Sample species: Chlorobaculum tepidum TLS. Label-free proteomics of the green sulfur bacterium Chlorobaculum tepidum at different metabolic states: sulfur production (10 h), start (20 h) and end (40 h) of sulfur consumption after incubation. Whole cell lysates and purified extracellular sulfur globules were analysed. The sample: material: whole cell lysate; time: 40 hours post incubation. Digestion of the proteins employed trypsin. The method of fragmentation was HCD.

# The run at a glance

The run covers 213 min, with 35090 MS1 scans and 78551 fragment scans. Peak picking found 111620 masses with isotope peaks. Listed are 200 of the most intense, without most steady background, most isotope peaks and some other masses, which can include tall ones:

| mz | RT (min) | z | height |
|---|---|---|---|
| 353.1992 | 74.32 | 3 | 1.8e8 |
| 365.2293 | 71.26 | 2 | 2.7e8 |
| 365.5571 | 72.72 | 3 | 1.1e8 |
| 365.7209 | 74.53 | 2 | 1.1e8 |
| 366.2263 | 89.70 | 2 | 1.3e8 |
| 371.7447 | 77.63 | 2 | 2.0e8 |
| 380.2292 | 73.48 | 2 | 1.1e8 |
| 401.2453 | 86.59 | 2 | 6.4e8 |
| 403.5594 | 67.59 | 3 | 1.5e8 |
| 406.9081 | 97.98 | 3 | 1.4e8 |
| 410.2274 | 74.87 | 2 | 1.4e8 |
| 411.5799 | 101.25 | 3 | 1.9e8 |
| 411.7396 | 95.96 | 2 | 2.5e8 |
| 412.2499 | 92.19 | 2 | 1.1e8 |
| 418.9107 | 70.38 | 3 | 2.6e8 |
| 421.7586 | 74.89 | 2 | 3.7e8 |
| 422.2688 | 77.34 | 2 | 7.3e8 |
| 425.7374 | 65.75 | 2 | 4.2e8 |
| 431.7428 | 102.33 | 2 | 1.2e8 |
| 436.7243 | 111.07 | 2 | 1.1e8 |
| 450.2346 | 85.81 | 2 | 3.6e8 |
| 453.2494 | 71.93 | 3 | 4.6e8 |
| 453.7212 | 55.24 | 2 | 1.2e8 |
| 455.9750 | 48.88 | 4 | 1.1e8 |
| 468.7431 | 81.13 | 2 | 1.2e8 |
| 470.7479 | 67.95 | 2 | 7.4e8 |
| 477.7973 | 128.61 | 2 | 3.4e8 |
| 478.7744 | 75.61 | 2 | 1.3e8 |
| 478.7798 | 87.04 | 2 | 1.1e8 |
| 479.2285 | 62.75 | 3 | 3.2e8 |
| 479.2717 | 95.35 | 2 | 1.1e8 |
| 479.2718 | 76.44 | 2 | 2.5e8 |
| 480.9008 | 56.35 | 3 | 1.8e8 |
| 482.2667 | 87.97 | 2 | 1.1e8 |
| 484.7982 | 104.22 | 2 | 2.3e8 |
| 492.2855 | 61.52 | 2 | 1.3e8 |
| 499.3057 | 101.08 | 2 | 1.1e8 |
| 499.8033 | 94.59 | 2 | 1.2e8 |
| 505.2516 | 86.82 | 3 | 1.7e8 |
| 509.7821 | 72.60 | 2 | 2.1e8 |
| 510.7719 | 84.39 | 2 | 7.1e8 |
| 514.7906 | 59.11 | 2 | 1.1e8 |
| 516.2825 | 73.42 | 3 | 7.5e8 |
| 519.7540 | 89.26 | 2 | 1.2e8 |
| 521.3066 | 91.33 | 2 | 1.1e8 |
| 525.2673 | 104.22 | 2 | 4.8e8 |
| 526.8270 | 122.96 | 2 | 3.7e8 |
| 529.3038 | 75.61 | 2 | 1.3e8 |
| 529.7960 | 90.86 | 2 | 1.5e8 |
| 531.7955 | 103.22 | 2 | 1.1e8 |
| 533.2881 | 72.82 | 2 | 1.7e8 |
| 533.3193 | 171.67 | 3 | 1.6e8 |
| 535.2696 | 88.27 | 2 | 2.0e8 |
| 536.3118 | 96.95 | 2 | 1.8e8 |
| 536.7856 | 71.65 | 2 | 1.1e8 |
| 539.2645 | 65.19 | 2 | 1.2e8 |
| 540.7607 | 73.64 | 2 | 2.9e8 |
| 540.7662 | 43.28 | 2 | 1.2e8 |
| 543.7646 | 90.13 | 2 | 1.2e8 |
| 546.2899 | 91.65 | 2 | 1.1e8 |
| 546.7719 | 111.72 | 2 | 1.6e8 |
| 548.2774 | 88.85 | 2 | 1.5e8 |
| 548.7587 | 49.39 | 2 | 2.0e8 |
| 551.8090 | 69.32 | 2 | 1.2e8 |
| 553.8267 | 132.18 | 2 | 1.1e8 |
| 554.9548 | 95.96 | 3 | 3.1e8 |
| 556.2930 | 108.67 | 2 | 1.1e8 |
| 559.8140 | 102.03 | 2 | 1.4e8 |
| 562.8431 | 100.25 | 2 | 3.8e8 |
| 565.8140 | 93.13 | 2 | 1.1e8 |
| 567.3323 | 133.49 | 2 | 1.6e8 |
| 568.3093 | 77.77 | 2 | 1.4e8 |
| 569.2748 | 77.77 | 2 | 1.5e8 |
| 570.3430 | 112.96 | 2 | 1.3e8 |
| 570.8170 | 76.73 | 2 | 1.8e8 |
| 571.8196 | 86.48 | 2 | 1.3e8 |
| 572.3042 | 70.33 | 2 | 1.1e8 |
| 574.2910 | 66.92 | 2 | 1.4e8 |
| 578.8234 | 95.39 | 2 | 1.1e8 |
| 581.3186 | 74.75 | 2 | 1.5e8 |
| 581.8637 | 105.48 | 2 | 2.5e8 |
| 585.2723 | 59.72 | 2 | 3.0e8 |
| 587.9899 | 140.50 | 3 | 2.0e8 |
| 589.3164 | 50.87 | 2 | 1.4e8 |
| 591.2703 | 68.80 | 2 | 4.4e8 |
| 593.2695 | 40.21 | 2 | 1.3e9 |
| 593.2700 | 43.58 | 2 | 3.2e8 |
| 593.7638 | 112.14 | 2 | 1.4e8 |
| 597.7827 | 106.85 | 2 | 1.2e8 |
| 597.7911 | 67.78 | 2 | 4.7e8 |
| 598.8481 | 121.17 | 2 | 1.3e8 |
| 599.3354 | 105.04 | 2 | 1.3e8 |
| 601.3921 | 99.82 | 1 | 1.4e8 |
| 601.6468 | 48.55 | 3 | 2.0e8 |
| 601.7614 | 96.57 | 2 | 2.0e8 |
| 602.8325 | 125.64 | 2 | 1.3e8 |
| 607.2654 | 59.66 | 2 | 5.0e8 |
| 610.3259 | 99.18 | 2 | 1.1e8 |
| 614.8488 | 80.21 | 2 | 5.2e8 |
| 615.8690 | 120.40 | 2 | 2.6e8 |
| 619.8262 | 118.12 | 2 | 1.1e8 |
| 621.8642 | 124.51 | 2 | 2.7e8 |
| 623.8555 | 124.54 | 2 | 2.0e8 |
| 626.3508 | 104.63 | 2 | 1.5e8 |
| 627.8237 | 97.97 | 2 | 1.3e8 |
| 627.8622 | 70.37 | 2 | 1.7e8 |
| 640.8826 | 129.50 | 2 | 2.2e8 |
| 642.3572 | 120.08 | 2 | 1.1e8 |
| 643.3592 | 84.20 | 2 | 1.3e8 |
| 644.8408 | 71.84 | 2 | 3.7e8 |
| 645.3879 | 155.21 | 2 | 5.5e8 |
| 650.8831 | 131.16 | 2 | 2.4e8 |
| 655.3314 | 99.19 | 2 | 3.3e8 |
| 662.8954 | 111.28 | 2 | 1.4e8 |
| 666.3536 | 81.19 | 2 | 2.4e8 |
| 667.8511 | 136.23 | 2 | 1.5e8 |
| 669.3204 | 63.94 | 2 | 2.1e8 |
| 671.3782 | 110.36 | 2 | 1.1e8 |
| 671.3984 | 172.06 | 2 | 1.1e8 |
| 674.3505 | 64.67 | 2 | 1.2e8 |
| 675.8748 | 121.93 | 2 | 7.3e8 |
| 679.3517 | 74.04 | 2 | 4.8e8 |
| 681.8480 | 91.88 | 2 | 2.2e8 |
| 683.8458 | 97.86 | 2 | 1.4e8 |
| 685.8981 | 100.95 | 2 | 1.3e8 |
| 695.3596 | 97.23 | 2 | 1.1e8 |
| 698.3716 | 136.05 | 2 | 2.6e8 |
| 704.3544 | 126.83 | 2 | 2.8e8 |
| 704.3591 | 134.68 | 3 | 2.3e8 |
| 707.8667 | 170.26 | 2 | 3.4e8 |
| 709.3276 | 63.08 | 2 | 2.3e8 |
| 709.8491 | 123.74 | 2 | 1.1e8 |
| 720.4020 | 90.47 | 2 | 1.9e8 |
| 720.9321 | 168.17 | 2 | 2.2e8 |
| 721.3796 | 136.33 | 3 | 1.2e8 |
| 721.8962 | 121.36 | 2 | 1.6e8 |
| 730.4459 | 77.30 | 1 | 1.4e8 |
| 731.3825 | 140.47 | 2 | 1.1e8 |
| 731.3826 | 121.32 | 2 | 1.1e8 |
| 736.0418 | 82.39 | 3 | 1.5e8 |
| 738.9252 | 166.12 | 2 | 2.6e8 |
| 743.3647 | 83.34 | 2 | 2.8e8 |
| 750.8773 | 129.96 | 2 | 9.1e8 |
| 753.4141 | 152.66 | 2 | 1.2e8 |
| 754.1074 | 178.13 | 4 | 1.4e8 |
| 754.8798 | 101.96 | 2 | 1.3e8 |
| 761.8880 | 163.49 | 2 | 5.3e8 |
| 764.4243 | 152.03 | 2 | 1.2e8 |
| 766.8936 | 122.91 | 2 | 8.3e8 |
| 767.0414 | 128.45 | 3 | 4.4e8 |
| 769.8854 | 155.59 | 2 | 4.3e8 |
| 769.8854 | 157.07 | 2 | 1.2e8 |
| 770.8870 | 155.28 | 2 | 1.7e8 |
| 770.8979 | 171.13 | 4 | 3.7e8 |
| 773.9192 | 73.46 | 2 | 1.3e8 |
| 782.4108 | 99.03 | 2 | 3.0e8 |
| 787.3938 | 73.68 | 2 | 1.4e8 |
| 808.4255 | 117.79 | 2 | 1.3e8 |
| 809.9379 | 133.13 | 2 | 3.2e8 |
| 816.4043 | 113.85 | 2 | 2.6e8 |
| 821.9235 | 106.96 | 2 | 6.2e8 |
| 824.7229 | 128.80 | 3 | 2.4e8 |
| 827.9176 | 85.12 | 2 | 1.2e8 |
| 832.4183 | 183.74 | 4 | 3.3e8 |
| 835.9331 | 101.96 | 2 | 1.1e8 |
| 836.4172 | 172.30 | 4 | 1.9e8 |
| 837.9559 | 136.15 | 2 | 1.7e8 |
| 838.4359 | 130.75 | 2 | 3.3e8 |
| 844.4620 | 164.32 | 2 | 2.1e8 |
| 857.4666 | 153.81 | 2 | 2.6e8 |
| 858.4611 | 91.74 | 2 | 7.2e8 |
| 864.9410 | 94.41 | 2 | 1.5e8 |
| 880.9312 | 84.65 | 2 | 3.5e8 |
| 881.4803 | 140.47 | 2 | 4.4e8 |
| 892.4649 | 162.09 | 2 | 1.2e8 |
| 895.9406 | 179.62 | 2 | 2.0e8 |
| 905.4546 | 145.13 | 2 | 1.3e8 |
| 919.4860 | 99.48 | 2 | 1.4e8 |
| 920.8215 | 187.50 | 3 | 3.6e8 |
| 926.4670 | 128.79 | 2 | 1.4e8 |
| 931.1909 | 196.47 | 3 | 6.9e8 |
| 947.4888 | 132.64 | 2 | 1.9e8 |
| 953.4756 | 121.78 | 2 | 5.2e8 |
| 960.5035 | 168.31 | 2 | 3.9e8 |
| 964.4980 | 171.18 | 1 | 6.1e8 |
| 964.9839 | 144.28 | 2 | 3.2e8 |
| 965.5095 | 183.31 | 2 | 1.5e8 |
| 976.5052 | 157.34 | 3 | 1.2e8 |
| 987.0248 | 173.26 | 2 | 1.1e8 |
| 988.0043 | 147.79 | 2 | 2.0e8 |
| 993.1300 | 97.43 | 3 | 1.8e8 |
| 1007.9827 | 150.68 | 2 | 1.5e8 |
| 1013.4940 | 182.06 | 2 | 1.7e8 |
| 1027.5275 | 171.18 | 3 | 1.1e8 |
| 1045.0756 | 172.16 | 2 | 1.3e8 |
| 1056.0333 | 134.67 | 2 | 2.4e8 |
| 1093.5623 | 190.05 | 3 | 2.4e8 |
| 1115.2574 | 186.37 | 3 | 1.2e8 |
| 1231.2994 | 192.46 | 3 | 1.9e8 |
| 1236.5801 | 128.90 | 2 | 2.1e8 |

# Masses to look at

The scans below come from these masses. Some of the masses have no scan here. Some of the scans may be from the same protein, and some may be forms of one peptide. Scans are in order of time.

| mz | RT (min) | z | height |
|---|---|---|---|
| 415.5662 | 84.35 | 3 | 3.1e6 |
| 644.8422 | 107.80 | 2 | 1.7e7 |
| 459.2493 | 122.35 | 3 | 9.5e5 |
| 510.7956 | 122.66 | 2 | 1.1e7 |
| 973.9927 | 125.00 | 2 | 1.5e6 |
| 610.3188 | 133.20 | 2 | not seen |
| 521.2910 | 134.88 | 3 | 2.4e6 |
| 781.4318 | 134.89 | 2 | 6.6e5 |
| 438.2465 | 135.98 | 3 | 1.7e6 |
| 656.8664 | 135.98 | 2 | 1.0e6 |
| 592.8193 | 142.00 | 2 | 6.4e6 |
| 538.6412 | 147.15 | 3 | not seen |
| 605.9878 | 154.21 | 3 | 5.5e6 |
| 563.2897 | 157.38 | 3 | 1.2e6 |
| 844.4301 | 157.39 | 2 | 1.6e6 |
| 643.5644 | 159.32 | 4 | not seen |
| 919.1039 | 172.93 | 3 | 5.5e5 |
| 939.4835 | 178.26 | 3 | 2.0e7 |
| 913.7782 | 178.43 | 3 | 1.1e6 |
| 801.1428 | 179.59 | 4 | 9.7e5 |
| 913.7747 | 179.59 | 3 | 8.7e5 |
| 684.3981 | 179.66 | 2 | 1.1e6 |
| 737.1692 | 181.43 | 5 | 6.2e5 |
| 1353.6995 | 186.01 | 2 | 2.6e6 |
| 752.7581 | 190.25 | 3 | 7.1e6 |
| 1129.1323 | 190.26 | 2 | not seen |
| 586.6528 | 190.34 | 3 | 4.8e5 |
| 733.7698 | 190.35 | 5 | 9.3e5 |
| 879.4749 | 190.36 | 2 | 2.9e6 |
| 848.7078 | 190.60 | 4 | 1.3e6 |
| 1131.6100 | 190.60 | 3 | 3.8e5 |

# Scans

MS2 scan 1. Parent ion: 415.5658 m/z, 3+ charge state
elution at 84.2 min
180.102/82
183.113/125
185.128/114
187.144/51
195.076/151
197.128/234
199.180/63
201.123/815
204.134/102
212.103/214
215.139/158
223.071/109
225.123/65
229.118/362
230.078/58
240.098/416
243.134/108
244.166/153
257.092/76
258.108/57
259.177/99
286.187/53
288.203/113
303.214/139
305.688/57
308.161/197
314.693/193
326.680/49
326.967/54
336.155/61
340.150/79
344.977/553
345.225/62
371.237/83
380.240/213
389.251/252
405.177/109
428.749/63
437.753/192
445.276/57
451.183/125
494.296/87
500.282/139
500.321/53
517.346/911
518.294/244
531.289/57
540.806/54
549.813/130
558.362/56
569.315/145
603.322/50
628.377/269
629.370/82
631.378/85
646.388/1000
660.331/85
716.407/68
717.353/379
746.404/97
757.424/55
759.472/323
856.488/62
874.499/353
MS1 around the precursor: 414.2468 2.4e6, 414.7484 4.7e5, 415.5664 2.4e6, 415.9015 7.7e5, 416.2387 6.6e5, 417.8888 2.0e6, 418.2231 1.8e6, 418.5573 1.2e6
Suggested sequence: EQLDLETLRK
Conf.: confident, 99%
From: Peptidase, M16 family (CT1548, Q8KC77)
Interpreted peaks:
- y5, 646.388
- y4, 517.346
- internal-LD-CO, 201.123
- b2-H2O, 240.098
- internal-LD, 229.118
- y7, 874.499
- y6, 759.472
- y5-H2O, 628.377
- internal-TL-H2O, 197.128
- y6++, 380.240
- y5-H2O++, 314.693
- y7++, 437.753
- internal-TL, 215.139
- internal-ETLR, 500.282
- y2, 303.214
- y9-NH3++, 549.813
- internal-LE, 243.134
- y4++, 259.177
- y8++, 494.296
- y6-H2O++, 371.237
- internal-LE-H2O, 225.123
- y7-H2O++, 428.749
- y7-H2O, 856.488
- b2, 258.108
- y4-NH3, 500.321
- y2-NH3, 286.187
- internal-TL-CO, 187.144

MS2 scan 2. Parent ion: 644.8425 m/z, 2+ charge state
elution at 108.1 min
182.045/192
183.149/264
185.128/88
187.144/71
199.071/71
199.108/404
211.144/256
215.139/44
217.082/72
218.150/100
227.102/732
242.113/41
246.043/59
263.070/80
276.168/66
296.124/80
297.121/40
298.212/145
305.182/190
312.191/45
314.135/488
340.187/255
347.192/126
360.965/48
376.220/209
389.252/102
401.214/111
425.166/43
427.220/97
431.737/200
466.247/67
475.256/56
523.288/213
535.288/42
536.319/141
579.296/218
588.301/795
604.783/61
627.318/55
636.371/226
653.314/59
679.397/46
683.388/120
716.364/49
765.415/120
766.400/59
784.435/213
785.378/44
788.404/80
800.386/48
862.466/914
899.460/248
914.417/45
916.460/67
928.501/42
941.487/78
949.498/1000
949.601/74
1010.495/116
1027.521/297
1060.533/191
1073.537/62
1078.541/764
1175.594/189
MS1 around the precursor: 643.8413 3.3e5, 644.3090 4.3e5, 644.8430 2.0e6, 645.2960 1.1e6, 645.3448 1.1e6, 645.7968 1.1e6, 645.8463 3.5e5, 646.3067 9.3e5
Suggested sequence: LPESPELFASAK
Conf.: confident, 99%
From: Peptidase, M16 family (CT1548, Q8KC77)
Interpreted peaks:
- y9, 949.498
- y8, 862.466
- y11++, 588.301
- y10, 1078.541
- internal-PE, 227.102
- internal-PES, 314.135
- internal-PE-CO, 199.108
- a2, 183.149
- b2, 211.144
- b3, 340.187
- y6, 636.371
- y11-H2O++, 579.296
- y5, 523.288
- y4, 376.220
- y8++, 431.737
- y10-H2O, 1060.533
- y3, 305.182
- y11, 1175.594
- y7, 765.415
- y2, 218.150
- b4, 427.220
- internal-PES-H2O, 296.124
- internal-ES, 217.082
- internal-ES-H2O, 199.071
- y9-H2O++, 466.247
- b7, 766.400
- b6, 653.314
- y9++, 475.256
- a3, 312.191
Probable co-eluting peptide: DM(+15.99)QDTFFITR/2 at m/z 645.30, with b2 263.070, y2 276.168, y3 389.252, y4 536.319, y5 683.388, y6 784.435, y7 899.460, y8 1027.521

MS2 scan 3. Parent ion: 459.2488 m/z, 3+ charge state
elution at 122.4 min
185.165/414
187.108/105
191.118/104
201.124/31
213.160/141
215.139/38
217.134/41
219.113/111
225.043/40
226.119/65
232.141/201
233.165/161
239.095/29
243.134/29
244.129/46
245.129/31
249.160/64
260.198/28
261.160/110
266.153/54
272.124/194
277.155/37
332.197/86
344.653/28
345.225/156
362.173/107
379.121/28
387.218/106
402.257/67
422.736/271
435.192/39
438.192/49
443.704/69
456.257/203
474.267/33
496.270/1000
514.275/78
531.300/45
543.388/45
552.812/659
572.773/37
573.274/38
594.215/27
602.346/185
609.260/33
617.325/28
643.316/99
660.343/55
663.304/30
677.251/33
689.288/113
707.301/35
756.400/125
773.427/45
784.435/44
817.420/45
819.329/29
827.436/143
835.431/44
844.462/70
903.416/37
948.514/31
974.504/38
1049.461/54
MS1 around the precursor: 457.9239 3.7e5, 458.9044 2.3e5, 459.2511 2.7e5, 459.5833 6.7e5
Suggested sequence: GDVLFALEEARR
Conf.: confident, 99%
From: Peptidase, M16 family (CT1548, Q8KC77)
Interpreted peaks:
- y8++, 496.270
- y9++, 552.812
- internal-VL-CO, 185.165
- y7++, 422.736
- b3, 272.124
- y10++, 602.346
- internal-LF-CO, 233.165
- b8-H2O, 827.436
- internal-VL, 213.160
- y6-NH3, 756.400
- internal-FA, 219.113
- internal-LF, 261.160
- y6++, 387.218
- internal-FA-CO, 191.118
- y5-NH3, 643.316
- internal-LFA, 332.197
- y7, 844.462
- y3, 402.257
- y5, 660.343
- y4++, 266.153
- a3, 244.129
- y4, 531.300
- y6, 773.427
- y8-NH3, 974.504
- internal-LE-CO, 215.139
- internal-LE, 243.134

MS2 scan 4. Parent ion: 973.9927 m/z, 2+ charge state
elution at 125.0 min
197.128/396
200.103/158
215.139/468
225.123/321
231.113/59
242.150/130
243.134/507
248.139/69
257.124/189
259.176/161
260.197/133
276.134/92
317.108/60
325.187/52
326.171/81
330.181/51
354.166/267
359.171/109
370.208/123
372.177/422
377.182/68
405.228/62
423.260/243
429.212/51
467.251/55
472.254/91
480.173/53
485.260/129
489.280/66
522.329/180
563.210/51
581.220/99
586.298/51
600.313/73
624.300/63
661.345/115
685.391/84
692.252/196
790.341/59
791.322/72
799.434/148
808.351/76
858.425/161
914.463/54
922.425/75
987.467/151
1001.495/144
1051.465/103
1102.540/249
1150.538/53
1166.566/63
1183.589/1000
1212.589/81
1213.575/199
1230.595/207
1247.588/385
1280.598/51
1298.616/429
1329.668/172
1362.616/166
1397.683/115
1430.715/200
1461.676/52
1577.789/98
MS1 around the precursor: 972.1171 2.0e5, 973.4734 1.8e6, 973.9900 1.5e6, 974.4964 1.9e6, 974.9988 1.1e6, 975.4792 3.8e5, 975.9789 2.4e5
Suggested sequence: LGAQFTVQTSDNYVYLK
Conf.: confident, 99%
From: Peptidase, M16 family (CT1548, Q8KC77)
Interpreted peaks:
- y9, 1102.540
- y3, 423.260
- y10, 1230.595
- y12, 1430.715
- y10-NH3, 1213.575
- internal-GAQ, 257.124
- y4, 522.329
- y11, 1329.668
- y6, 799.434
- y8, 1001.495
- y2, 260.197
- b3, 242.150
- b4, 370.208
- internal-QFT-H2O, 359.171
- y13, 1577.789
- y5, 685.391
- y10-H2O, 1212.589
- b6-H2O, 600.313
- internal-QFT, 377.182
- internal-SDN, 317.108
- y7, 914.463
- internal-SDNY, 480.173
Probable co-eluting peptide: EIELVDPVENM(+15.99)GAQMVR/2 at m/z 973.47, with b2 243.134, b3 372.177, y3 405.228, b4 485.260, y6 661.345, y8 922.425, y9 1051.465, y10 1150.538, y11 1247.588, y12 1362.616, y13 1461.676

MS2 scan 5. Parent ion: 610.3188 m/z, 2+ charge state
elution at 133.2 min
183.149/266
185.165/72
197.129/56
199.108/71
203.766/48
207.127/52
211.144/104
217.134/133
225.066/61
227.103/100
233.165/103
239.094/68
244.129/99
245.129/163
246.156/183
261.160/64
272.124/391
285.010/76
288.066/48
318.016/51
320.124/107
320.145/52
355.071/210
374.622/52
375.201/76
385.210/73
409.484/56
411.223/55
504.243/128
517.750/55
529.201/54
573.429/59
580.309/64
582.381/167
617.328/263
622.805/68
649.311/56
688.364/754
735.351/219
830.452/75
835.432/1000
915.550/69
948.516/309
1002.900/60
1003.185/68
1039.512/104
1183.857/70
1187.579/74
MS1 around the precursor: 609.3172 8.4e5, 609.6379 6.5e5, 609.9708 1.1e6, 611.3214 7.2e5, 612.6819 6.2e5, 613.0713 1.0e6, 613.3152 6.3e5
Compared with scan 3, the neutral mass is about 156.10 Da lighter. Shared peaks include that scan's b3. Moved by the same mass: scan 3's y3 to 246.156 (y2 here), y4 to 375.201 (y3 here), y5 to 504.243 (y4 here), y6 to 617.328 (y5 here), y7 to 688.364 (y6 here).
Suggested sequence: GDVLFALEEAR
Conf.: confident, 99%
From: Peptidase, M16 family (CT1548, Q8KC77)
Interpreted peaks:
- y7, 835.432
- y6, 688.364
- b3, 272.124
- y8, 948.516
- y5, 617.328
- y2, 246.156
- y4, 504.243
- internal-LF-CO, 233.165
- a3, 244.129
- y3, 375.201
- b4, 385.210
- internal-LF, 261.160

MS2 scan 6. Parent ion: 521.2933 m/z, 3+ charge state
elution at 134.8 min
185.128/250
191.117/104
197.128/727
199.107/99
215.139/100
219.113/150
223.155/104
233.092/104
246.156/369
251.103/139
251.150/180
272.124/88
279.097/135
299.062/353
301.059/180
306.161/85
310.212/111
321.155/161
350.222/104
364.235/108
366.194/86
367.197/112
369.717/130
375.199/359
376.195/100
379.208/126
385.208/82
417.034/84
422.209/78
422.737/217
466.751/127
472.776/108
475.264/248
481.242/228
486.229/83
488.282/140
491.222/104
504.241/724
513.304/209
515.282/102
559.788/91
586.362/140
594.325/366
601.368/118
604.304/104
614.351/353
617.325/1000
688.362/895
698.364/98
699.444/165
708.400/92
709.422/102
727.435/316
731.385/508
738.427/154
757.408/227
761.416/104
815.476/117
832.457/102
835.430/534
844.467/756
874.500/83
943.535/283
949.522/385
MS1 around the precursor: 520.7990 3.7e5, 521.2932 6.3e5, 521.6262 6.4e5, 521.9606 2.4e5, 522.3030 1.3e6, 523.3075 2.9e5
Compared with scan 5, this peptide measures about 342.24 Da heavier. Recurring here: that scan's y2, y3, y4, y5, y6 and y7. Moved by the same mass: scan 5's b3 to 614.351 (b6 here), b4 to 727.435 (b7 here).
Suggested sequence: ITKGDVLFALEEAR
Conf.: confident, 99%
From: Peptidase, M16 family (CT1548, Q8KC77)
Interpreted peaks:
- y5, 617.325
- y6, 688.362
- b2-H2O, 197.128
- y4, 504.241
- y7, 835.430
- y2, 246.156
- y3, 375.199
- b6, 614.351
- b7, 727.435
- internal-AL, 185.128
- a7, 699.444
- internal-FA, 219.113
- internal-FA-CO, 191.117
- b5, 515.282
- b7-H2O, 709.422
- b2, 215.139
- internal-GDV, 272.124
- b8, 874.500
- y4-H2O, 486.229
- internal-GDVL, 385.208

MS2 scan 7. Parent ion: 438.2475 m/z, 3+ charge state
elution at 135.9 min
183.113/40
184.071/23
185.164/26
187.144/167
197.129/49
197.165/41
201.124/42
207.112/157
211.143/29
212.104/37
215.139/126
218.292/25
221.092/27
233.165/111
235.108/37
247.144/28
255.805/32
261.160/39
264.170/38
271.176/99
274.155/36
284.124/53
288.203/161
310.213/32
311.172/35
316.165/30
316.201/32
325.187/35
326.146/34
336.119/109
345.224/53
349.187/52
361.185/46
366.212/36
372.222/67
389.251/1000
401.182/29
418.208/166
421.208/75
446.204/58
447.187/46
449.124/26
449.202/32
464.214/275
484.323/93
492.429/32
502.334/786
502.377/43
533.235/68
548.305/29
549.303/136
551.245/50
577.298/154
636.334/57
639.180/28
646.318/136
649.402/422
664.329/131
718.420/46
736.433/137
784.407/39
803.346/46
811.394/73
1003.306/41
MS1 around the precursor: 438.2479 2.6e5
Suggested sequence: KYGDISFLTLR
Conf.: confident, 99%
From: Peptidase, M16 family (CT1548, Q8KC77)
Interpreted peaks:
- y3, 389.251
- y4, 502.334
- y5, 649.402
- b4, 464.214
- internal-LT-CO, 187.144
- y2, 288.203
- internal-SF-CO, 207.112
- b5, 577.298
- y6, 736.433
- a5, 549.303
- b6-H2O, 646.318
- b6, 664.329
- internal-LT, 215.139
- internal-FL-CO, 233.165
- internal-YGD, 336.119
- y2-NH3, 271.176
- y4-H2O, 484.323
- b7, 811.394
- y3-NH3, 372.222
- b4-H2O, 446.204
- a6, 636.334
- b3, 349.187
- internal-LT-H2O, 197.129
- b4-NH3, 447.187
- y6-H2O, 718.420
- internal-IS, 201.124
- internal-IS-H2O, 183.113
- internal-FL, 261.160
- a2, 264.170
- internal-SF, 235.108
- b2-H2O, 274.155
- y5-H2O++, 316.201
- internal-YGDI, 449.202
- internal-YG, 221.092

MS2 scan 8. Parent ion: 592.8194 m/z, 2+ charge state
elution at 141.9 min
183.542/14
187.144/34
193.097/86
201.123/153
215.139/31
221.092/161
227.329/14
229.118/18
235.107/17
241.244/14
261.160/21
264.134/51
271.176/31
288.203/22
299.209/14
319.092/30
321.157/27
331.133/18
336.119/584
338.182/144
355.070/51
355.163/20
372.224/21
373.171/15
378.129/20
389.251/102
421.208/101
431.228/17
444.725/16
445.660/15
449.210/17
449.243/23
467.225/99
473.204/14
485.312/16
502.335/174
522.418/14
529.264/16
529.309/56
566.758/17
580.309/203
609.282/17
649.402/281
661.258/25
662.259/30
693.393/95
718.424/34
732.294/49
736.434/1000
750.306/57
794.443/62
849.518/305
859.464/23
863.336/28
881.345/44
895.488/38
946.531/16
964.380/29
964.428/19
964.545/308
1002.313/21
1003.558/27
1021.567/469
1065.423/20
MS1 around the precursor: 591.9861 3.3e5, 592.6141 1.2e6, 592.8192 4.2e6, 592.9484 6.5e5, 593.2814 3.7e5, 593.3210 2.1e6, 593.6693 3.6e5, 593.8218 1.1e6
Against scan 7, the neutral mass is about 128.10 Da lighter. Shared peaks include scan 7's y2, y3, y4, y5 and y6. Shifted by that mass: scan 7's b3 to 221.092 (b2 here), b4 to 336.119 (b3 here).
Suggested sequence: YGDISFLTLR
Conf.: confident, 99%
From: Peptidase, M16 family (CT1548, Q8KC77)
Interpreted peaks:
- y6, 736.434
- b3, 336.119
- y9, 1021.567
- y8, 964.545
- y7, 849.518
- y5, 649.402
- y4, 502.335
- b2, 221.092
- internal-IS, 201.123
- y3, 389.251
- a2, 193.097
- y6-H2O, 718.424
- internal-LT-CO, 187.144
- y2-NH3, 271.176
- internal-LT, 215.139
- y9-H2O, 1003.558
- y2, 288.203
- y3-NH3, 372.224
- internal-FL, 261.160
- internal-DI, 229.118
- internal-SF, 235.107
- y8-H2O, 946.531
- y4-NH3, 485.312
- internal-GDIS, 373.171
Probable co-eluting peptide: EDYRDAMTTLLEYR/3 at m/z 592.61, with y2 338.182, y3 467.225, y4 580.309, y5 693.393, b6 750.306, y6 794.443, b7 881.345, y7 895.488

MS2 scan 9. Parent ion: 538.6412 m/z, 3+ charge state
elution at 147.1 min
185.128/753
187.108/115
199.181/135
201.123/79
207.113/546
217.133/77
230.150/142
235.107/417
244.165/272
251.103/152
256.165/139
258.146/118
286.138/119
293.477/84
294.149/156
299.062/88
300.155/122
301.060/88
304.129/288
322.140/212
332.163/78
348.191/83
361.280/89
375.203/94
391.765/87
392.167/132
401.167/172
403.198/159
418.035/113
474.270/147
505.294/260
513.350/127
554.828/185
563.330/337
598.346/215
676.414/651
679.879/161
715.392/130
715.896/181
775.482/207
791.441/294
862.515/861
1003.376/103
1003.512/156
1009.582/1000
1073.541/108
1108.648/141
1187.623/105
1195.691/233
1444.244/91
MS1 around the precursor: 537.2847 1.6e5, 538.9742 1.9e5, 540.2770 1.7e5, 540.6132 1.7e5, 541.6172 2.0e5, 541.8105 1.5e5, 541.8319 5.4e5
Suggested sequence: ALAYSVFSVYRLPK
Conf.: confident, 99%
From: Peptidase, M16 family (CT1548, Q8KC77)
Interpreted peaks:
- y8, 1009.582
- y7, 862.515
- b2, 185.128
- y5, 676.414
- internal-AY-CO, 207.113
- internal-AY, 235.107
- internal-AYS-H2O, 304.129
- y2, 244.165
- y8++, 505.294
- y10, 1195.691
- y10++, 598.346
- internal-AYS, 322.140
- y6, 775.482
- y9++, 554.828
- y12++ isotope, 715.896
- y11++, 679.879
- internal-YS, 251.103
- y9, 1108.648
- b3, 256.165
- y12++, 715.392
- y4, 513.350
- internal-SV, 187.108
- internal-LAY, 348.191
Probable co-eluting peptide: DGLDIALFGR/2 at m/z 538.79, with b3 286.138, b4 401.167, y5 563.330, y7 791.441

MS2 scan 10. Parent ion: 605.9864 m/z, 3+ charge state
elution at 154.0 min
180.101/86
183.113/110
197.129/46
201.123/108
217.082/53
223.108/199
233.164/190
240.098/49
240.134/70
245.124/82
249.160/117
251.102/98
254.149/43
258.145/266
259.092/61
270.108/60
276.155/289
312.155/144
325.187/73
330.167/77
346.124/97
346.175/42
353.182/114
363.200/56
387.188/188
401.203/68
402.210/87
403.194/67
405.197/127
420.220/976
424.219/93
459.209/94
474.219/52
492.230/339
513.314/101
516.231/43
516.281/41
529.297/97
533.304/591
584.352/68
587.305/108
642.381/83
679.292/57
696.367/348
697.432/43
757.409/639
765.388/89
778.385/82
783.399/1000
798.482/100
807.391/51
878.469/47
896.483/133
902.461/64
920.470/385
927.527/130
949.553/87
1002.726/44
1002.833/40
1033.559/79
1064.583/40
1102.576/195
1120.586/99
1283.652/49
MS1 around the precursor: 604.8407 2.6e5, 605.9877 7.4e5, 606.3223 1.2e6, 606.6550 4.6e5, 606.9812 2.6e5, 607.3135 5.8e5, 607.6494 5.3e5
Suggested sequence: KIDTALDYLSYLGTSR
Conf.: confident, 99%
From: Peptidase, M16 family (CT1548, Q8KC77)
Interpreted peaks:
- y7, 783.399
- y4, 420.220
- b7, 757.409
- y5, 533.304
- b8, 920.470
- y6, 696.367
- internal-SY-CO, 223.108
- b10-H2O, 1102.576
- internal-IDT-H2O, 312.155
- y8, 896.483
- internal-LS-H2O, 183.113
- internal-LS, 201.123
- b10, 1120.586
- internal-SY, 251.102
- b5, 529.297
- y7-H2O, 765.388
- y4-H2O, 402.210
- b6, 642.381
- y2-NH3, 245.124
- b9, 1033.559
- internal-IDT, 330.167
- internal-IDTA, 401.203
- y4-NH3, 403.194
- b8-H2O, 902.461
- y3, 363.200
- internal-DT, 217.082
- b11, 1283.652
- y8-H2O, 878.469
- y3-NH3, 346.175
- y5-NH3, 516.281

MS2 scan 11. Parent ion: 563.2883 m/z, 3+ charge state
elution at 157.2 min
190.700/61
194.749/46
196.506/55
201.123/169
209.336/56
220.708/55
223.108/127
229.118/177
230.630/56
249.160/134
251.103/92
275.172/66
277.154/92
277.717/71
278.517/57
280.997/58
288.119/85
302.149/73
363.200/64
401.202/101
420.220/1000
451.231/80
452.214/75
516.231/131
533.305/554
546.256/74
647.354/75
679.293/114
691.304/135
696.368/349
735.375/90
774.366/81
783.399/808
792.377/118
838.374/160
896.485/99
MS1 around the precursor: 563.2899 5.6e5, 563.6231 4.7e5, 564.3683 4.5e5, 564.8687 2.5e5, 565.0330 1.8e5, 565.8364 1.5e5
Relative to scan 10, the neutral mass is about 128.09 Da lighter. Shared peaks include scan 10's y3, y4, y5, y6, y7 and y8. Moved by the same mass: scan 10's b5 to 401.202 (b4 here), b8 to 792.377 (b7 here).
Suggested sequence: IDTALDYLSYLGTSR
Conf.: confident, 99%
From: Peptidase, M16 family (CT1548, Q8KC77)
Interpreted peaks:
- y4, 420.220
- y7, 783.399
- y5, 533.305
- y6, 696.368
- b2, 229.118
- a2, 201.123
- internal-YL-CO, 249.160
- internal-SY-CO, 223.108
- b7, 792.377
- b4, 401.202
- y8, 896.485
- internal-SY, 251.103
- internal-YL, 277.154
- internal-DTA, 288.119
- b7-H2O, 774.366
- y3, 363.200

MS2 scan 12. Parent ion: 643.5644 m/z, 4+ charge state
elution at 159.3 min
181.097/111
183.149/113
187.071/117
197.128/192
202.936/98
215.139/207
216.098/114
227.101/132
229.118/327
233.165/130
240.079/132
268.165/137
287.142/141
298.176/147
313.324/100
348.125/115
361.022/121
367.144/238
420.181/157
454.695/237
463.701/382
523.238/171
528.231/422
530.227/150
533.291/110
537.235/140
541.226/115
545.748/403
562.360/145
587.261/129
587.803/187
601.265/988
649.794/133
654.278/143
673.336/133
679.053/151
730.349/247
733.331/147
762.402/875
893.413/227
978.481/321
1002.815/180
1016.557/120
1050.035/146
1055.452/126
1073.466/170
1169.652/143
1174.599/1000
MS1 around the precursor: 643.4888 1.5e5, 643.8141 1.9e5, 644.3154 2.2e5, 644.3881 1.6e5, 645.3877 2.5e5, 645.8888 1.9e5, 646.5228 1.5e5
Suggested sequence: TMHHFGQSFQPVPVTDPFEELK
Conf.: probable, 90%
From: Peptidase, M16 family (CT1548, Q8KC77)
Interpreted peaks:
- y10, 1174.599
- b10++, 601.265
- y6, 762.402
- b9-H2O++, 528.231
- b8++, 463.701
- y8, 978.481
- b8-H2O++, 454.695
- internal-PV, 197.128
- y10++, 587.803
- b9, 1073.466
- b7++, 420.181
- internal-PVT, 298.176
- b5, 654.278
- b9++, 537.235
- b11++, 649.794
- b9-H2O, 1055.452
- internal-QS, 216.098

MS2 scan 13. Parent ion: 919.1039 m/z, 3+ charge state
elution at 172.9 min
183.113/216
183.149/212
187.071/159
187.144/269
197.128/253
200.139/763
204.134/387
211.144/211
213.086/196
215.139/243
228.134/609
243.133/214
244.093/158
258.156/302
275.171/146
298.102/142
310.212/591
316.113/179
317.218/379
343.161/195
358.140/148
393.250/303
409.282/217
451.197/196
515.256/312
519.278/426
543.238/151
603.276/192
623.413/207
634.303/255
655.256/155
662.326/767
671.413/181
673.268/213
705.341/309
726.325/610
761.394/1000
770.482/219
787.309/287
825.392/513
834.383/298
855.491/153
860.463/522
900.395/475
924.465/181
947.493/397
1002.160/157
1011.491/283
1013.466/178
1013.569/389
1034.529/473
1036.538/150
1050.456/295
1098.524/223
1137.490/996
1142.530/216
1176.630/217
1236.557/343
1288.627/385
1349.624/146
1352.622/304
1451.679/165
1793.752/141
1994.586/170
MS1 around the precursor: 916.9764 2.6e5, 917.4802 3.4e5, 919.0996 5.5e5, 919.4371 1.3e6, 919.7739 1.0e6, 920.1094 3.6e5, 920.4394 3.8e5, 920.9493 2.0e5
Suggested sequence: VPLVTLFNEYYGGGM(+15.99)SSVVFQEM(+15.99)R
Conf.: confident, 99%
From: Peptidase, M16 family (CT1548, Q8KC77)
Interpreted peaks:
- y6-CH4SO, 761.394
- y5-CH4SO, 662.326
- y5, 726.325
- b3, 310.212
- y7-CH4SO, 860.463
- y6, 825.392
- y9-CH4SO, 1034.529
- y8-CH4SO, 947.493
- b9, 1013.569
- y4-CH4SO, 515.256
- y13-CH4SO, 1352.622
- y2-CH4SO, 258.156
- y8, 1011.491
- b2, 197.128
- y9, 1098.524
- b7, 770.482
- b4, 409.282
- b10, 1176.630
- b6, 623.413
- y3, 451.197
- y7, 924.465
- internal-PLVTLF, 671.413
Probable co-eluting peptide: NLDAEDEIIEYTLVSSEEADSDLGK/3 at m/z 919.09, with y2 204.134, b2 228.134, y3 317.218, b3 343.161, y5 519.278, b5 543.238, y6 634.303, y7 705.341, b7 787.309, y8 834.383, b8 900.395, y10 1050.456, y11 1137.490, b10 1142.530, y12 1236.557

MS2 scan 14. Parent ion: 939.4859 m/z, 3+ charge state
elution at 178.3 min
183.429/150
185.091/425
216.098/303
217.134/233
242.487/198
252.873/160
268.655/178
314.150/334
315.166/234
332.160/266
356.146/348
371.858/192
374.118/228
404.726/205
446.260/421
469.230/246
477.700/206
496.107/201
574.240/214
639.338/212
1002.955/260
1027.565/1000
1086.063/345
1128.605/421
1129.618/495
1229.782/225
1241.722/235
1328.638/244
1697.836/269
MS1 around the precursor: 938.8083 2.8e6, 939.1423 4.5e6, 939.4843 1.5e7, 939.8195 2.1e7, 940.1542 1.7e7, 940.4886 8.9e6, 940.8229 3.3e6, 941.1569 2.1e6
Suggested sequence: SPFTNVLSDEEIDKLTPEELLGEIK
Conf.: probable, 90%
From: Peptidase, M16 family (CT1548, Q8KC77)
Interpreted peaks:
- y9, 1027.565
- y10 isotope, 1129.618
- b2, 185.091
- y4, 446.260
- y10, 1128.605
- internal-PEE, 356.146
- y19++, 1086.063
- b3-H2O, 314.150
- internal-TN, 216.098
- b3, 332.160
- internal-PEEL, 469.230
- internal-TNV, 315.166
- internal-DEE, 374.118
- internal-PEELLG, 639.338

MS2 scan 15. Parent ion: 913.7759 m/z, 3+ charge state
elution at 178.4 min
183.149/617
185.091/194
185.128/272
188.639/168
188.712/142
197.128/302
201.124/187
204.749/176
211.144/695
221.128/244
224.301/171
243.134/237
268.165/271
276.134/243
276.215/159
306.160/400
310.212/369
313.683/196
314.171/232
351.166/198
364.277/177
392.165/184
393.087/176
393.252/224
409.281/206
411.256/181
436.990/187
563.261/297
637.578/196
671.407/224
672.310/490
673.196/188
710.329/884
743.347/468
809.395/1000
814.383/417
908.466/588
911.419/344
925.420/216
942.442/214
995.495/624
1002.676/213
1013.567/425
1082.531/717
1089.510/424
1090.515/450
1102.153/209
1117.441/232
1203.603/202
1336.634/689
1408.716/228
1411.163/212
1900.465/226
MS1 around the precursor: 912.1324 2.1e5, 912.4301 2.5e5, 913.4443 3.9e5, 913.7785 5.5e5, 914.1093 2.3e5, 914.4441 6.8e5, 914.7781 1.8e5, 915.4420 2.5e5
Relative to scan 13, the neutral mass is about 15.98 Da lighter. Recurring here: that scan's b2, b3, b4 and b9. Moved by the same mass: scan 13's y5 to 710.329, y6 to 809.395, y7 to 908.466, y8 to 995.495, y9 to 1082.531.
Suggested sequence: VPLVTLFNEYYGGGM(+15.99)SSVVFQEMR
Conf.: confident, 99%
From: Peptidase, M16 family (CT1548, Q8KC77)
Interpreted peaks:
- y6, 809.395
- y5, 710.329
- y9, 1082.531
- y13-CH4SO, 1336.634
- y8, 995.495
- y7, 908.466
- y12++, 672.310
- b9, 1013.567
- y2, 306.160
- b3, 310.212
- b2, 197.128
- y4, 563.261
- b4, 409.281

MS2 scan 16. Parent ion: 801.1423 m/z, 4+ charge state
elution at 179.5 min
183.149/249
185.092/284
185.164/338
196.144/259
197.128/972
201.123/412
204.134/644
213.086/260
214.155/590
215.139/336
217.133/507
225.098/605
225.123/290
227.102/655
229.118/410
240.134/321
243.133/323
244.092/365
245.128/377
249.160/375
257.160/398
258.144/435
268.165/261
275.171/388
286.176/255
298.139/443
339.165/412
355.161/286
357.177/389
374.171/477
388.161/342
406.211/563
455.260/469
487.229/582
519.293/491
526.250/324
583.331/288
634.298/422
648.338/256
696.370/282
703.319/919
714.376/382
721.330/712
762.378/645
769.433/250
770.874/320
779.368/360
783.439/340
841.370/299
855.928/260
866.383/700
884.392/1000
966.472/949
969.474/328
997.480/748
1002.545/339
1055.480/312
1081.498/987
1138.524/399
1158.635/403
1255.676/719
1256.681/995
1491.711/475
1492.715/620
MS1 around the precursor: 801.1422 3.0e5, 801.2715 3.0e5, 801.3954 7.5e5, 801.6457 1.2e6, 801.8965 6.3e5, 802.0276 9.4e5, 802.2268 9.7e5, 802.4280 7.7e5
Suggested sequence: HSYVFSYIGTQADKLPEALDGFNELMQK
Conf.: confident, 99%
From: Peptidase, M16 family (CT1548, Q8KC77)
Interpreted peaks:
- b7, 884.392
- y9, 1081.498
- y8, 966.472
- b6-H2O, 703.319
- b8, 997.480
- b6, 721.330
- b7-H2O, 866.383
- y6, 762.378
- y13 isotope, 1492.715
- b2, 225.098
- b4, 487.229
- y3, 406.211
- y4, 519.293
- internal-ELM, 374.171
- y13, 1491.711
- internal-PEA, 298.139
- y2-NH3, 258.144
- b5, 634.298
- internal-NEL-H2O, 339.165
- y2-H2O, 257.160
- internal-NEL, 357.177
- y2, 275.171
- b3, 388.161
- internal-PEALD, 526.250
- b15++, 855.928
- y5, 648.338

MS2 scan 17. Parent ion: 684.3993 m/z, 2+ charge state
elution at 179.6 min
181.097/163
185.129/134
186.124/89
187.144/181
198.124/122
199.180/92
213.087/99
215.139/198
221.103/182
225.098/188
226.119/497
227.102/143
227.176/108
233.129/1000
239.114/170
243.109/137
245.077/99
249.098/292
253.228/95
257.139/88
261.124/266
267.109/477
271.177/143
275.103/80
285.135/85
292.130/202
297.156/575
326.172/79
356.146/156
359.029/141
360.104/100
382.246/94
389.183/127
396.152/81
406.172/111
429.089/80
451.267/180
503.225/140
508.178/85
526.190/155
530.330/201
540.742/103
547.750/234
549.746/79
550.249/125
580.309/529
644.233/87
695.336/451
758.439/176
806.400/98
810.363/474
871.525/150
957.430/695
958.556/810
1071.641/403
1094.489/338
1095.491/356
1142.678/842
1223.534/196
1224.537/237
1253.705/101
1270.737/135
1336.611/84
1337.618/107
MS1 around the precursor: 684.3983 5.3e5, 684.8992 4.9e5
Suggested sequence: PQAISLLDELLR
Conf.: confident, 99%
From: Peptidase, M16 family (CT1548, Q8KC77)
Interpreted peaks:
- y10, 1142.678
- y8, 958.556
- b3, 297.156
- b2, 226.119
- y9, 1071.641
- y4, 530.330
- y6, 758.439
- y7, 871.525
- y2-NH3, 271.177
- y11, 1270.737
- a2, 198.124
- y11-NH3, 1253.705

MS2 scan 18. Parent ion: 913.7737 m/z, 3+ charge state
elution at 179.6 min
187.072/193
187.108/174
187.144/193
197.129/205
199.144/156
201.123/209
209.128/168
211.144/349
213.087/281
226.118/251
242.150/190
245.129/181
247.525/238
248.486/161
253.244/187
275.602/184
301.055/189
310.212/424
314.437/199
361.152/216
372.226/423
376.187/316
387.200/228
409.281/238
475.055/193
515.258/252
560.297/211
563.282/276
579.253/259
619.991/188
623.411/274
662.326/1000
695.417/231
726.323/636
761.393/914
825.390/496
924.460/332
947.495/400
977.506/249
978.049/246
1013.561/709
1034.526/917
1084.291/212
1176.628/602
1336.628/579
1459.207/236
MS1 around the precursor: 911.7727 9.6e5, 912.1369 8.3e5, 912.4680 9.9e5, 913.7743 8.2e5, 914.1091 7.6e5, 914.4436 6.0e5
Same precursor as scan 15. A modification may sit on another residue here, which would move the fragments between the two sites. The peaks in common include that scan's b2, b3, b4 and b9.
Suggested sequence: VPLVTLFNEYYGGGMSSVVFQEM(+15.99)R
Conf.: probable, 90%
From: Peptidase, M16 family (CT1548, Q8KC77)
Interpreted peaks:
- y5-CH4SO, 662.326
- y9-CH4SO, 1034.526
- y6-CH4SO, 761.393
- b9, 1013.561
- y5, 726.323
- b10, 1176.628
- y13-CH4SO, 1336.628
- y6, 825.390
- b3, 310.212
- y8-CH4SO, 947.495
- y7, 924.460
- b6, 623.411
- y4, 579.253
- y4-CH4SO, 515.258
- b4, 409.281
- y3-CH4SO, 387.200
- b2, 197.129

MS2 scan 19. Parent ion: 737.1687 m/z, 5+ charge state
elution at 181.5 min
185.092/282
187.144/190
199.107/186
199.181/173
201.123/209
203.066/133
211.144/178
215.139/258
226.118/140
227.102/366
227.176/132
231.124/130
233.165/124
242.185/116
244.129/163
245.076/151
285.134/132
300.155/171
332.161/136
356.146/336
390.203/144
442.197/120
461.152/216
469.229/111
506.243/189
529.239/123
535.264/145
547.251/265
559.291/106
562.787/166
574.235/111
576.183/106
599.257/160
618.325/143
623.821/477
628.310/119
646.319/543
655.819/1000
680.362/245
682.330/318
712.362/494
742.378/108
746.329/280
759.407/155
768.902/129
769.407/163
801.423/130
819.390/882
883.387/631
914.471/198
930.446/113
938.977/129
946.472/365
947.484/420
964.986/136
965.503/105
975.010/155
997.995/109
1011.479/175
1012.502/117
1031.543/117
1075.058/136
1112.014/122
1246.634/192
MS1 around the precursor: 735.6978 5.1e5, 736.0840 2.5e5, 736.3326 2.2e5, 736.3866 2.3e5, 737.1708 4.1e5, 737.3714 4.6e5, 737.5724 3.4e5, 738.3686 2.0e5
Suggested sequence: SPFTNVLSDEEIDKLTPEELLGEIKHFM(+15.99)NYR at M+1
Conf.: probable, 90%
From: Peptidase, M16 family (CT1548, Q8KC77)
Interpreted peaks:
- y10++, 655.819
- y6-CH4SO, 819.390
- y6, 883.387
- b6, 646.319
- y11++, 712.362
- y10-CH4SO++, 623.821
- y7-CH4SO, 947.484
- y15++, 946.472
- internal-PEE, 356.146
- y5-CH4SO, 682.330
- b2, 185.092
- y5, 746.329
- b5, 547.251
- y11-CH4SO++, 680.362
- internal-SDEE, 461.152
- y15-CH4SO++, 914.471
- y10-CH4SO, 1246.634
- y7++, 506.243
- y7, 1011.479
- internal-LGE, 300.155
- y8++, 562.787
- y12++ isotope, 769.407
- y4, 599.257
- b7, 759.407
- y4-CH4SO, 535.264
- a6, 618.325
- b3, 332.161
- y12++, 768.902
- b5-H2O, 529.239
- y6++, 442.197
- b6-H2O, 628.310
- y25+++, 1012.502
- internal-PEEL, 469.229
- b7-NH3, 742.378
- internal-PFTNV, 559.291

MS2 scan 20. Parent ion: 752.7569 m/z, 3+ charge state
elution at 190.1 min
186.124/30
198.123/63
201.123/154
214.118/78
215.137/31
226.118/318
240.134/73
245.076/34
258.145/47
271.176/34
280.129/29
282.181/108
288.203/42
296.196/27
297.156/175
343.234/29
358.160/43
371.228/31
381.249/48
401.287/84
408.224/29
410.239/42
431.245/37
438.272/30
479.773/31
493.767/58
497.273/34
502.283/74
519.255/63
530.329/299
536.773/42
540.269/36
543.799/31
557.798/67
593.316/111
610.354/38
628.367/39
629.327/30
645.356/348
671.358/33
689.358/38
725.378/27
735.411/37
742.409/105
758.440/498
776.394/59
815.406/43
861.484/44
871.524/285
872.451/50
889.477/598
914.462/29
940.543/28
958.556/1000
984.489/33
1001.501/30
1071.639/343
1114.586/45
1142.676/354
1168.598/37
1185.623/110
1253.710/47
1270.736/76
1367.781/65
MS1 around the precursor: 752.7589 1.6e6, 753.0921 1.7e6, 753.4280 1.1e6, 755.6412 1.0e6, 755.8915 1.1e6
Relative to scan 17, the neutral mass is about 888.46 Da heavier. Shared peaks include that scan's y4, y6, y7, y8, y9, y10 and y11. Moved by the same mass: scan 17's b2 to 1114.586 (b10 here), b3 to 1185.623 (b11 here).
Suggested sequence: LSGLKENFPQAISLLDELLR
Conf.: confident, 99%
From: Peptidase, M16 family (CT1548, Q8KC77)
Interpreted peaks:
- y8, 958.556
- b8, 889.477
- y6, 758.440
- y10, 1142.676
- y5, 645.356
- y9, 1071.639
- internal-PQ, 226.118
- y4, 530.329
- y7, 871.524
- internal-PQA, 297.156
- b2, 201.123
- b11++, 593.316
- b11, 1185.623
- b7, 742.409
- y3, 401.287
- y11, 1270.736
- b3-H2O, 240.134
- b10++, 557.798
- y12, 1367.781
- internal-PQ-CO, 198.123
- internal-KENF, 519.255
- b9++, 493.767
- b8-NH3, 872.451
- b3, 258.145
- y11-NH3, 1253.710
- b10, 1114.586
- a8, 861.484
- internal-LDE, 358.160
- internal-PQAI, 410.239
- y2, 288.203
- b6, 628.367
- b6-H2O, 610.354
- b11-NH3, 1168.598
- y2-NH3, 271.176
- internal-DE, 245.076
- internal-PQAIS, 497.273
- b4, 371.228
- a4, 343.234
- y8-H2O, 940.543
- b7-NH3, 725.378

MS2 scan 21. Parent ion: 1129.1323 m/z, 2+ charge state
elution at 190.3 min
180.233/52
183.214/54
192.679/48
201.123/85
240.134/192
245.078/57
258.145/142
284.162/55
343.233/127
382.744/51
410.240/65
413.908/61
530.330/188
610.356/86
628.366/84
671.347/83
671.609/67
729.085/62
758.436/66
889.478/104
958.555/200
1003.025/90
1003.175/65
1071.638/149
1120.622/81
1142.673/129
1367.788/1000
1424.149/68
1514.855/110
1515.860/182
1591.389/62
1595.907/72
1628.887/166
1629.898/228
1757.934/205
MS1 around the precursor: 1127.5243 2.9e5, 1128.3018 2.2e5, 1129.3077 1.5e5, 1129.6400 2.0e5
Suggested sequence: LSGLKENFPQAISLLDELLR at M+1
Conf.: confident, 99%
From: Peptidase, M16 family (CT1548, Q8KC77)
Interpreted peaks:
- y12, 1367.788
- y14 isotope, 1629.898
- y15, 1757.934
- y8, 958.555
- b3-H2O, 240.134
- y4, 530.330
- y13 isotope, 1515.860
- y14, 1628.887
- y9, 1071.638
- b3, 258.145
- y10, 1142.673
- y13, 1514.855
- b8, 889.478
- b6-H2O, 610.356
- b2, 201.123
- b6, 628.366
- y6, 758.436
- internal-PQAI, 410.240
- internal-DE, 245.078

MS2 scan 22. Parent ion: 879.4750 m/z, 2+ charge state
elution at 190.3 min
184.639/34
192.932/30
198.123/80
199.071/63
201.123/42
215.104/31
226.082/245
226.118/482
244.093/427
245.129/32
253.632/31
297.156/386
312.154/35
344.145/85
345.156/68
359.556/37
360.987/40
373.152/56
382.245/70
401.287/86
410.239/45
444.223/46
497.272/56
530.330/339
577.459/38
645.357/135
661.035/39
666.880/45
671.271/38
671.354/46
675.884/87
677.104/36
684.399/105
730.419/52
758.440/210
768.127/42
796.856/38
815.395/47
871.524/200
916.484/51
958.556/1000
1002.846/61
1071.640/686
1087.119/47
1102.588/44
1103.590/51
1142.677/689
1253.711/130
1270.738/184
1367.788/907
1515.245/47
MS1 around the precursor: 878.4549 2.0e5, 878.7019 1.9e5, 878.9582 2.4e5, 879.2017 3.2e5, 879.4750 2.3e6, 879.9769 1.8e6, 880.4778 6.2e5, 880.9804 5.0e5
Relative to scan 17, this peptide measures about 390.15 Da heavier. Recurring here: that scan's y4, y6, y7, y8, y9, y10 and y11.
Suggested sequence: ENFPQAISLLDELLR
Conf.: confident, 99%
From: Peptidase, M16 family (CT1548, Q8KC77)
Interpreted peaks:
- y8, 958.556
- y12, 1367.788
- y10, 1142.677
- y9, 1071.640
- internal-PQ, 226.118
- b2, 244.093
- internal-PQA, 297.156
- y4, 530.330
- b2-H2O, 226.082
- y6, 758.440
- y7, 871.524
- y11, 1270.738
- y5, 645.357
- y11-NH3, 1253.711
- y12++, 684.399
- y12-NH3++, 675.884
- y3, 401.287
- internal-PQ-CO, 198.123
- b3-H2O, 373.152
- internal-PQAIS, 497.272
- internal-FPQA, 444.223
- internal-PQAI, 410.239
- internal-IS, 201.123
- internal-FP, 245.129

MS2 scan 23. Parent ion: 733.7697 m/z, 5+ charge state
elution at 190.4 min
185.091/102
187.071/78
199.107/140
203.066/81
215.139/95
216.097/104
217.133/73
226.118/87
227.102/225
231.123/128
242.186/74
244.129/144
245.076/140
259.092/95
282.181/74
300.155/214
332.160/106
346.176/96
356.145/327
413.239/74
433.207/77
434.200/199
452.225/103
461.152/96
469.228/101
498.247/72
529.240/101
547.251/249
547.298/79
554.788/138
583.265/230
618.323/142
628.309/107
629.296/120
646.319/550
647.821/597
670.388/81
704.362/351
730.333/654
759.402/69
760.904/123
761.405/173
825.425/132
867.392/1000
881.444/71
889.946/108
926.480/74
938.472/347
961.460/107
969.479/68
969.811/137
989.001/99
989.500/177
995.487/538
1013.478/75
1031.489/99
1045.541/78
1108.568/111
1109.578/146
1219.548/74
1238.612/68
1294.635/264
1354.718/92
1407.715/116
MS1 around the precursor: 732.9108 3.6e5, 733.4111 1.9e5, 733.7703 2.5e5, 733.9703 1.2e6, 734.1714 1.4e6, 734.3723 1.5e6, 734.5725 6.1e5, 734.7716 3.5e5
Relative to scan 14, the neutral mass is about 848.38 Da heavier. Recurring here: that scan's b2 and b3. Shifted by that mass: scan 14's y4 to 1294.635 (y10 here).
Suggested sequence: SPFTNVLSDEEIDKLTPEELLGEIKHFMNYR
Conf.: confident, 99%
From: Peptidase, M16 family (CT1548, Q8KC77)
Interpreted peaks:
- y6, 867.392
- y5, 730.333
- y10++, 647.821
- b6, 646.319
- y7, 995.487
- y11++, 704.362
- y15++, 938.472
- internal-PEE, 356.145
- y10, 1294.635
- b5, 547.251
- y4, 583.265
- internal-PE, 227.102
- internal-LGE, 300.155
- y6++, 434.200
- y16++ isotope, 989.500
- y12++ isotope, 761.405
- y18++, 1109.578
- internal-DK, 244.129
- a6, 618.323
- internal-TP, 199.107
- internal-DE, 245.076
- y8++, 554.788
- y24+++ isotope, 969.811
- y13++, 825.425
- y12++, 760.904
- b6-NH3, 629.296
- y11, 1407.715
- y8, 1108.568
- y14++, 889.946
- b6-H2O, 628.309
- b9, 961.460
- b3, 332.160
- internal-TN, 216.097
- y3, 452.225
- b2, 185.091
- internal-PEEL, 469.228
- b5-H2O, 529.240
- y16++, 989.001
- internal-PFT, 346.176
- internal-SDEE, 461.152
- internal-LT, 215.139
- internal-EE, 259.092
- internal-SD, 203.066
- y17++, 1045.541
- internal-GE, 187.071
- b4, 433.207
- internal-ELLG, 413.239
- b11, 1219.548
- internal-KL, 242.186
- y7++, 498.247
- b7, 759.402
- y24+++, 969.479

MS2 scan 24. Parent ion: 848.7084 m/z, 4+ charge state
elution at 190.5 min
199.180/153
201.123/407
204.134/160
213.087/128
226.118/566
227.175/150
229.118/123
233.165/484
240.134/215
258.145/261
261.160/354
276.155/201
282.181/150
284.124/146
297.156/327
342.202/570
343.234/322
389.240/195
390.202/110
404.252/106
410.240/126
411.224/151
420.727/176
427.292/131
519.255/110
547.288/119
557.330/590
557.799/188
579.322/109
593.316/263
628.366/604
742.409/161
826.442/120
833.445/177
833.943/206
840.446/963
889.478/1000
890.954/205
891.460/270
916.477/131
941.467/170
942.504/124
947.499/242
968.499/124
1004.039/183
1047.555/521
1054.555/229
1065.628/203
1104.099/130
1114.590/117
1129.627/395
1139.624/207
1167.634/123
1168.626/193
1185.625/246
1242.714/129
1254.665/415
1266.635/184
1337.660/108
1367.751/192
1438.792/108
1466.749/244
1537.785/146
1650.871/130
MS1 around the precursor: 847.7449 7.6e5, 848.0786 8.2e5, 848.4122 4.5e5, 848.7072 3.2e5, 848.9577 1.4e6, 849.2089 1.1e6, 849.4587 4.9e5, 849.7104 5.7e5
Relative to scan 20, the neutral mass is about 1135.56 Da heavier. Shared peaks include that scan's b3, b6, b7, b8, b10, b10++, b11 and b11++.
Suggested sequence: LSGLKENFPQAISLLDELLRDAQPDAPALEK
Conf.: confident, 99%
From: Peptidase, M16 family (CT1548, Q8KC77)
Interpreted peaks:
- b8, 889.478
- y8, 840.446
- b6, 628.366
- y5, 557.330
- internal-LLD, 342.202
- internal-PQ, 226.118
- y19++, 1047.555
- b2, 201.123
- internal-PQA, 297.156
- y16++ isotope, 891.460
- b11++, 593.316
- b3, 258.145
- b11, 1185.625
- y17++, 947.499
- b3-H2O, 240.134
- y21++, 1139.624
- y15++ isotope, 833.943
- y16++, 890.954
- y2, 276.155
- y3, 389.240
- b21-NH3++, 1168.626
- b10++, 557.799
- y18++, 1004.039
- y15++, 833.445
- y8++, 420.727
- b7, 742.409
- internal-LL-CO, 199.180
- internal-PALE, 411.224
- internal-PAL, 282.181
- internal-LL, 227.175
- internal-PDA, 284.124
- internal-ISLL, 427.292
- y20++, 1104.099
- internal-PD, 213.087
- internal-PQAI, 410.240
- y9, 968.499
- internal-LD, 229.118
- b10, 1114.590
- internal-KENF, 519.255

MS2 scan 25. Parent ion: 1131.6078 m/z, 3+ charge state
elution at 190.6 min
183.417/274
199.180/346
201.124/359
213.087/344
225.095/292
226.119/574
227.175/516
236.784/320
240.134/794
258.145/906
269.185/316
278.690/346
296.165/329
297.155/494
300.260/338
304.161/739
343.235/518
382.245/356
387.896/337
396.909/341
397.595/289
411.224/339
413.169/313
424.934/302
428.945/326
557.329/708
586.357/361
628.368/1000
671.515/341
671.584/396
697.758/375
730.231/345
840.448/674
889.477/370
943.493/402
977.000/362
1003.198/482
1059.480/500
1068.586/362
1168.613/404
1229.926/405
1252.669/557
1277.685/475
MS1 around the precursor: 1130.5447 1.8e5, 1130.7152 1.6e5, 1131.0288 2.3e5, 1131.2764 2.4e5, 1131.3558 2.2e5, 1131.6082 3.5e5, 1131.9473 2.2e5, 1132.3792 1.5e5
Suggested sequence: LSGLKENFPQAISLLDELLRDAQPDAPALEK at M+1
Conf.: unlikely, 30%
Next best: LSGLKENFPQAISLLDELLRDAQ(+0.98)PDAPALEK (unlikely, 15%); LSGLKENFPQ(+0.98)AISLLDELLRDAQPDAPALEK (unlikely, 10%); other (possible, 45%)
From: Peptidase, M16 family (CT1548, Q8KC77), if the peptide is right
Interpreted peaks for the first candidate:
- b6, 628.368
- b3, 258.145
- b3-H2O, 240.134
- y5, 557.329
- y8, 840.448
- internal-PQA, 297.155
- b8, 889.477
- b2, 201.124
- internal-PALE, 411.224

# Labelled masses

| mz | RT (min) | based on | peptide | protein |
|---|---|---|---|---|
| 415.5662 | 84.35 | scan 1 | EQLDLETLRK | Peptidase, M16 family (Q8KC77) |
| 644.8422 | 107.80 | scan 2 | LPESPELFASAK | Peptidase, M16 family (Q8KC77) |
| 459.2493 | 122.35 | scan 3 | GDVLFALEEARR | Peptidase, M16 family (Q8KC77) |
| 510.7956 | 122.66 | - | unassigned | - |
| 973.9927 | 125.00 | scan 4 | LGAQFTVQTSDNYVYLK | Peptidase, M16 family (Q8KC77) |
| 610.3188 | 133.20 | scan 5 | GDVLFALEEAR | Peptidase, M16 family (Q8KC77) |
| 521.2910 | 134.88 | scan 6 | ITKGDVLFALEEAR | Peptidase, M16 family (Q8KC77) |
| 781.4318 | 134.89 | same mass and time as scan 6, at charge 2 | ITKGDVLFALEEAR | Peptidase, M16 family (Q8KC77) |
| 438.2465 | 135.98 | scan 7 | KYGDISFLTLR | Peptidase, M16 family (Q8KC77) |
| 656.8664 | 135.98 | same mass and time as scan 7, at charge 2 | KYGDISFLTLR | Peptidase, M16 family (Q8KC77) |
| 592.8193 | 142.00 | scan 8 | YGDISFLTLR | Peptidase, M16 family (Q8KC77) |
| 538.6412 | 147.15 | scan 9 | ALAYSVFSVYRLPK | Peptidase, M16 family (Q8KC77) |
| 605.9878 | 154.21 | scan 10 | KIDTALDYLSYLGTSR | Peptidase, M16 family (Q8KC77) |
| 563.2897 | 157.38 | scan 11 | IDTALDYLSYLGTSR | Peptidase, M16 family (Q8KC77) |
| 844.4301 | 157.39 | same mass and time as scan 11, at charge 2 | IDTALDYLSYLGTSR | Peptidase, M16 family (Q8KC77) |
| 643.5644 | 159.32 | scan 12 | TMHHFGQSFQPVPVTDPFEELK | Peptidase, M16 family (Q8KC77) |
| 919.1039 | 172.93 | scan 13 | VPLVTLFNEYYGGGM(+15.99)SSVVFQEM(+15.99)R | Peptidase, M16 family (Q8KC77) |
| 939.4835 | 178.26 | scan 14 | SPFTNVLSDEEIDKLTPEELLGEIK | Peptidase, M16 family (Q8KC77) |
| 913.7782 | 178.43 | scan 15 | VPLVTLFNEYYGGGM(+15.99)SSVVFQEMR | Peptidase, M16 family (Q8KC77) |
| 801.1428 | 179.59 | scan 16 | HSYVFSYIGTQADKLPEALDGFNELMQK | Peptidase, M16 family (Q8KC77) |
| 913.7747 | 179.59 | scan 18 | VPLVTLFNEYYGGGMSSVVFQEM(+15.99)R | Peptidase, M16 family (Q8KC77) |
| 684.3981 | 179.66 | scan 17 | PQAISLLDELLR | Peptidase, M16 family (Q8KC77) |
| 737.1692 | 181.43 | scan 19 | SPFTNVLSDEEIDKLTPEELLGEIKHFM(+15.99)NYR at M+1 | Peptidase, M16 family (Q8KC77) |
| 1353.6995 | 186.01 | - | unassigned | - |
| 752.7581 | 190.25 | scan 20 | LSGLKENFPQAISLLDELLR | Peptidase, M16 family (Q8KC77) |
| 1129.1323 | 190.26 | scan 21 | LSGLKENFPQAISLLDELLR at M+1 | Peptidase, M16 family (Q8KC77) |
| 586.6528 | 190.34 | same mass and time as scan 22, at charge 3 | ENFPQAISLLDELLR | Peptidase, M16 family (Q8KC77) |
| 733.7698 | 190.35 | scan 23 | SPFTNVLSDEEIDKLTPEELLGEIKHFMNYR | Peptidase, M16 family (Q8KC77) |
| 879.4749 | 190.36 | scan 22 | ENFPQAISLLDELLR | Peptidase, M16 family (Q8KC77) |
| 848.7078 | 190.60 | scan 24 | LSGLKENFPQAISLLDELLRDAQPDAPALEK | Peptidase, M16 family (Q8KC77) |
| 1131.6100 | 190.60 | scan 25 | LSGLKENFPQAISLLDELLRDAQPDAPALEK at M+1 (only a guess) | Peptidase, M16 family (Q8KC77), if the peptide is right |

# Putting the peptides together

- Scans 1, 2, 3, 4, 5, 6, 7, 8, 9, 10, 11, 12, 13, 14, 15, 16, 17, 18, 19, 20, 21, 22, 23 and 24: 20 peptides of Peptidase, M16 family (CT1548, Q8KC77). These scans cover residues 564-579, 592-639, 673-703, 723-744, 776-799, 803-816, 821-860, 872-886 and 931-950 of its 955 residues. Scan 25 may belong here too.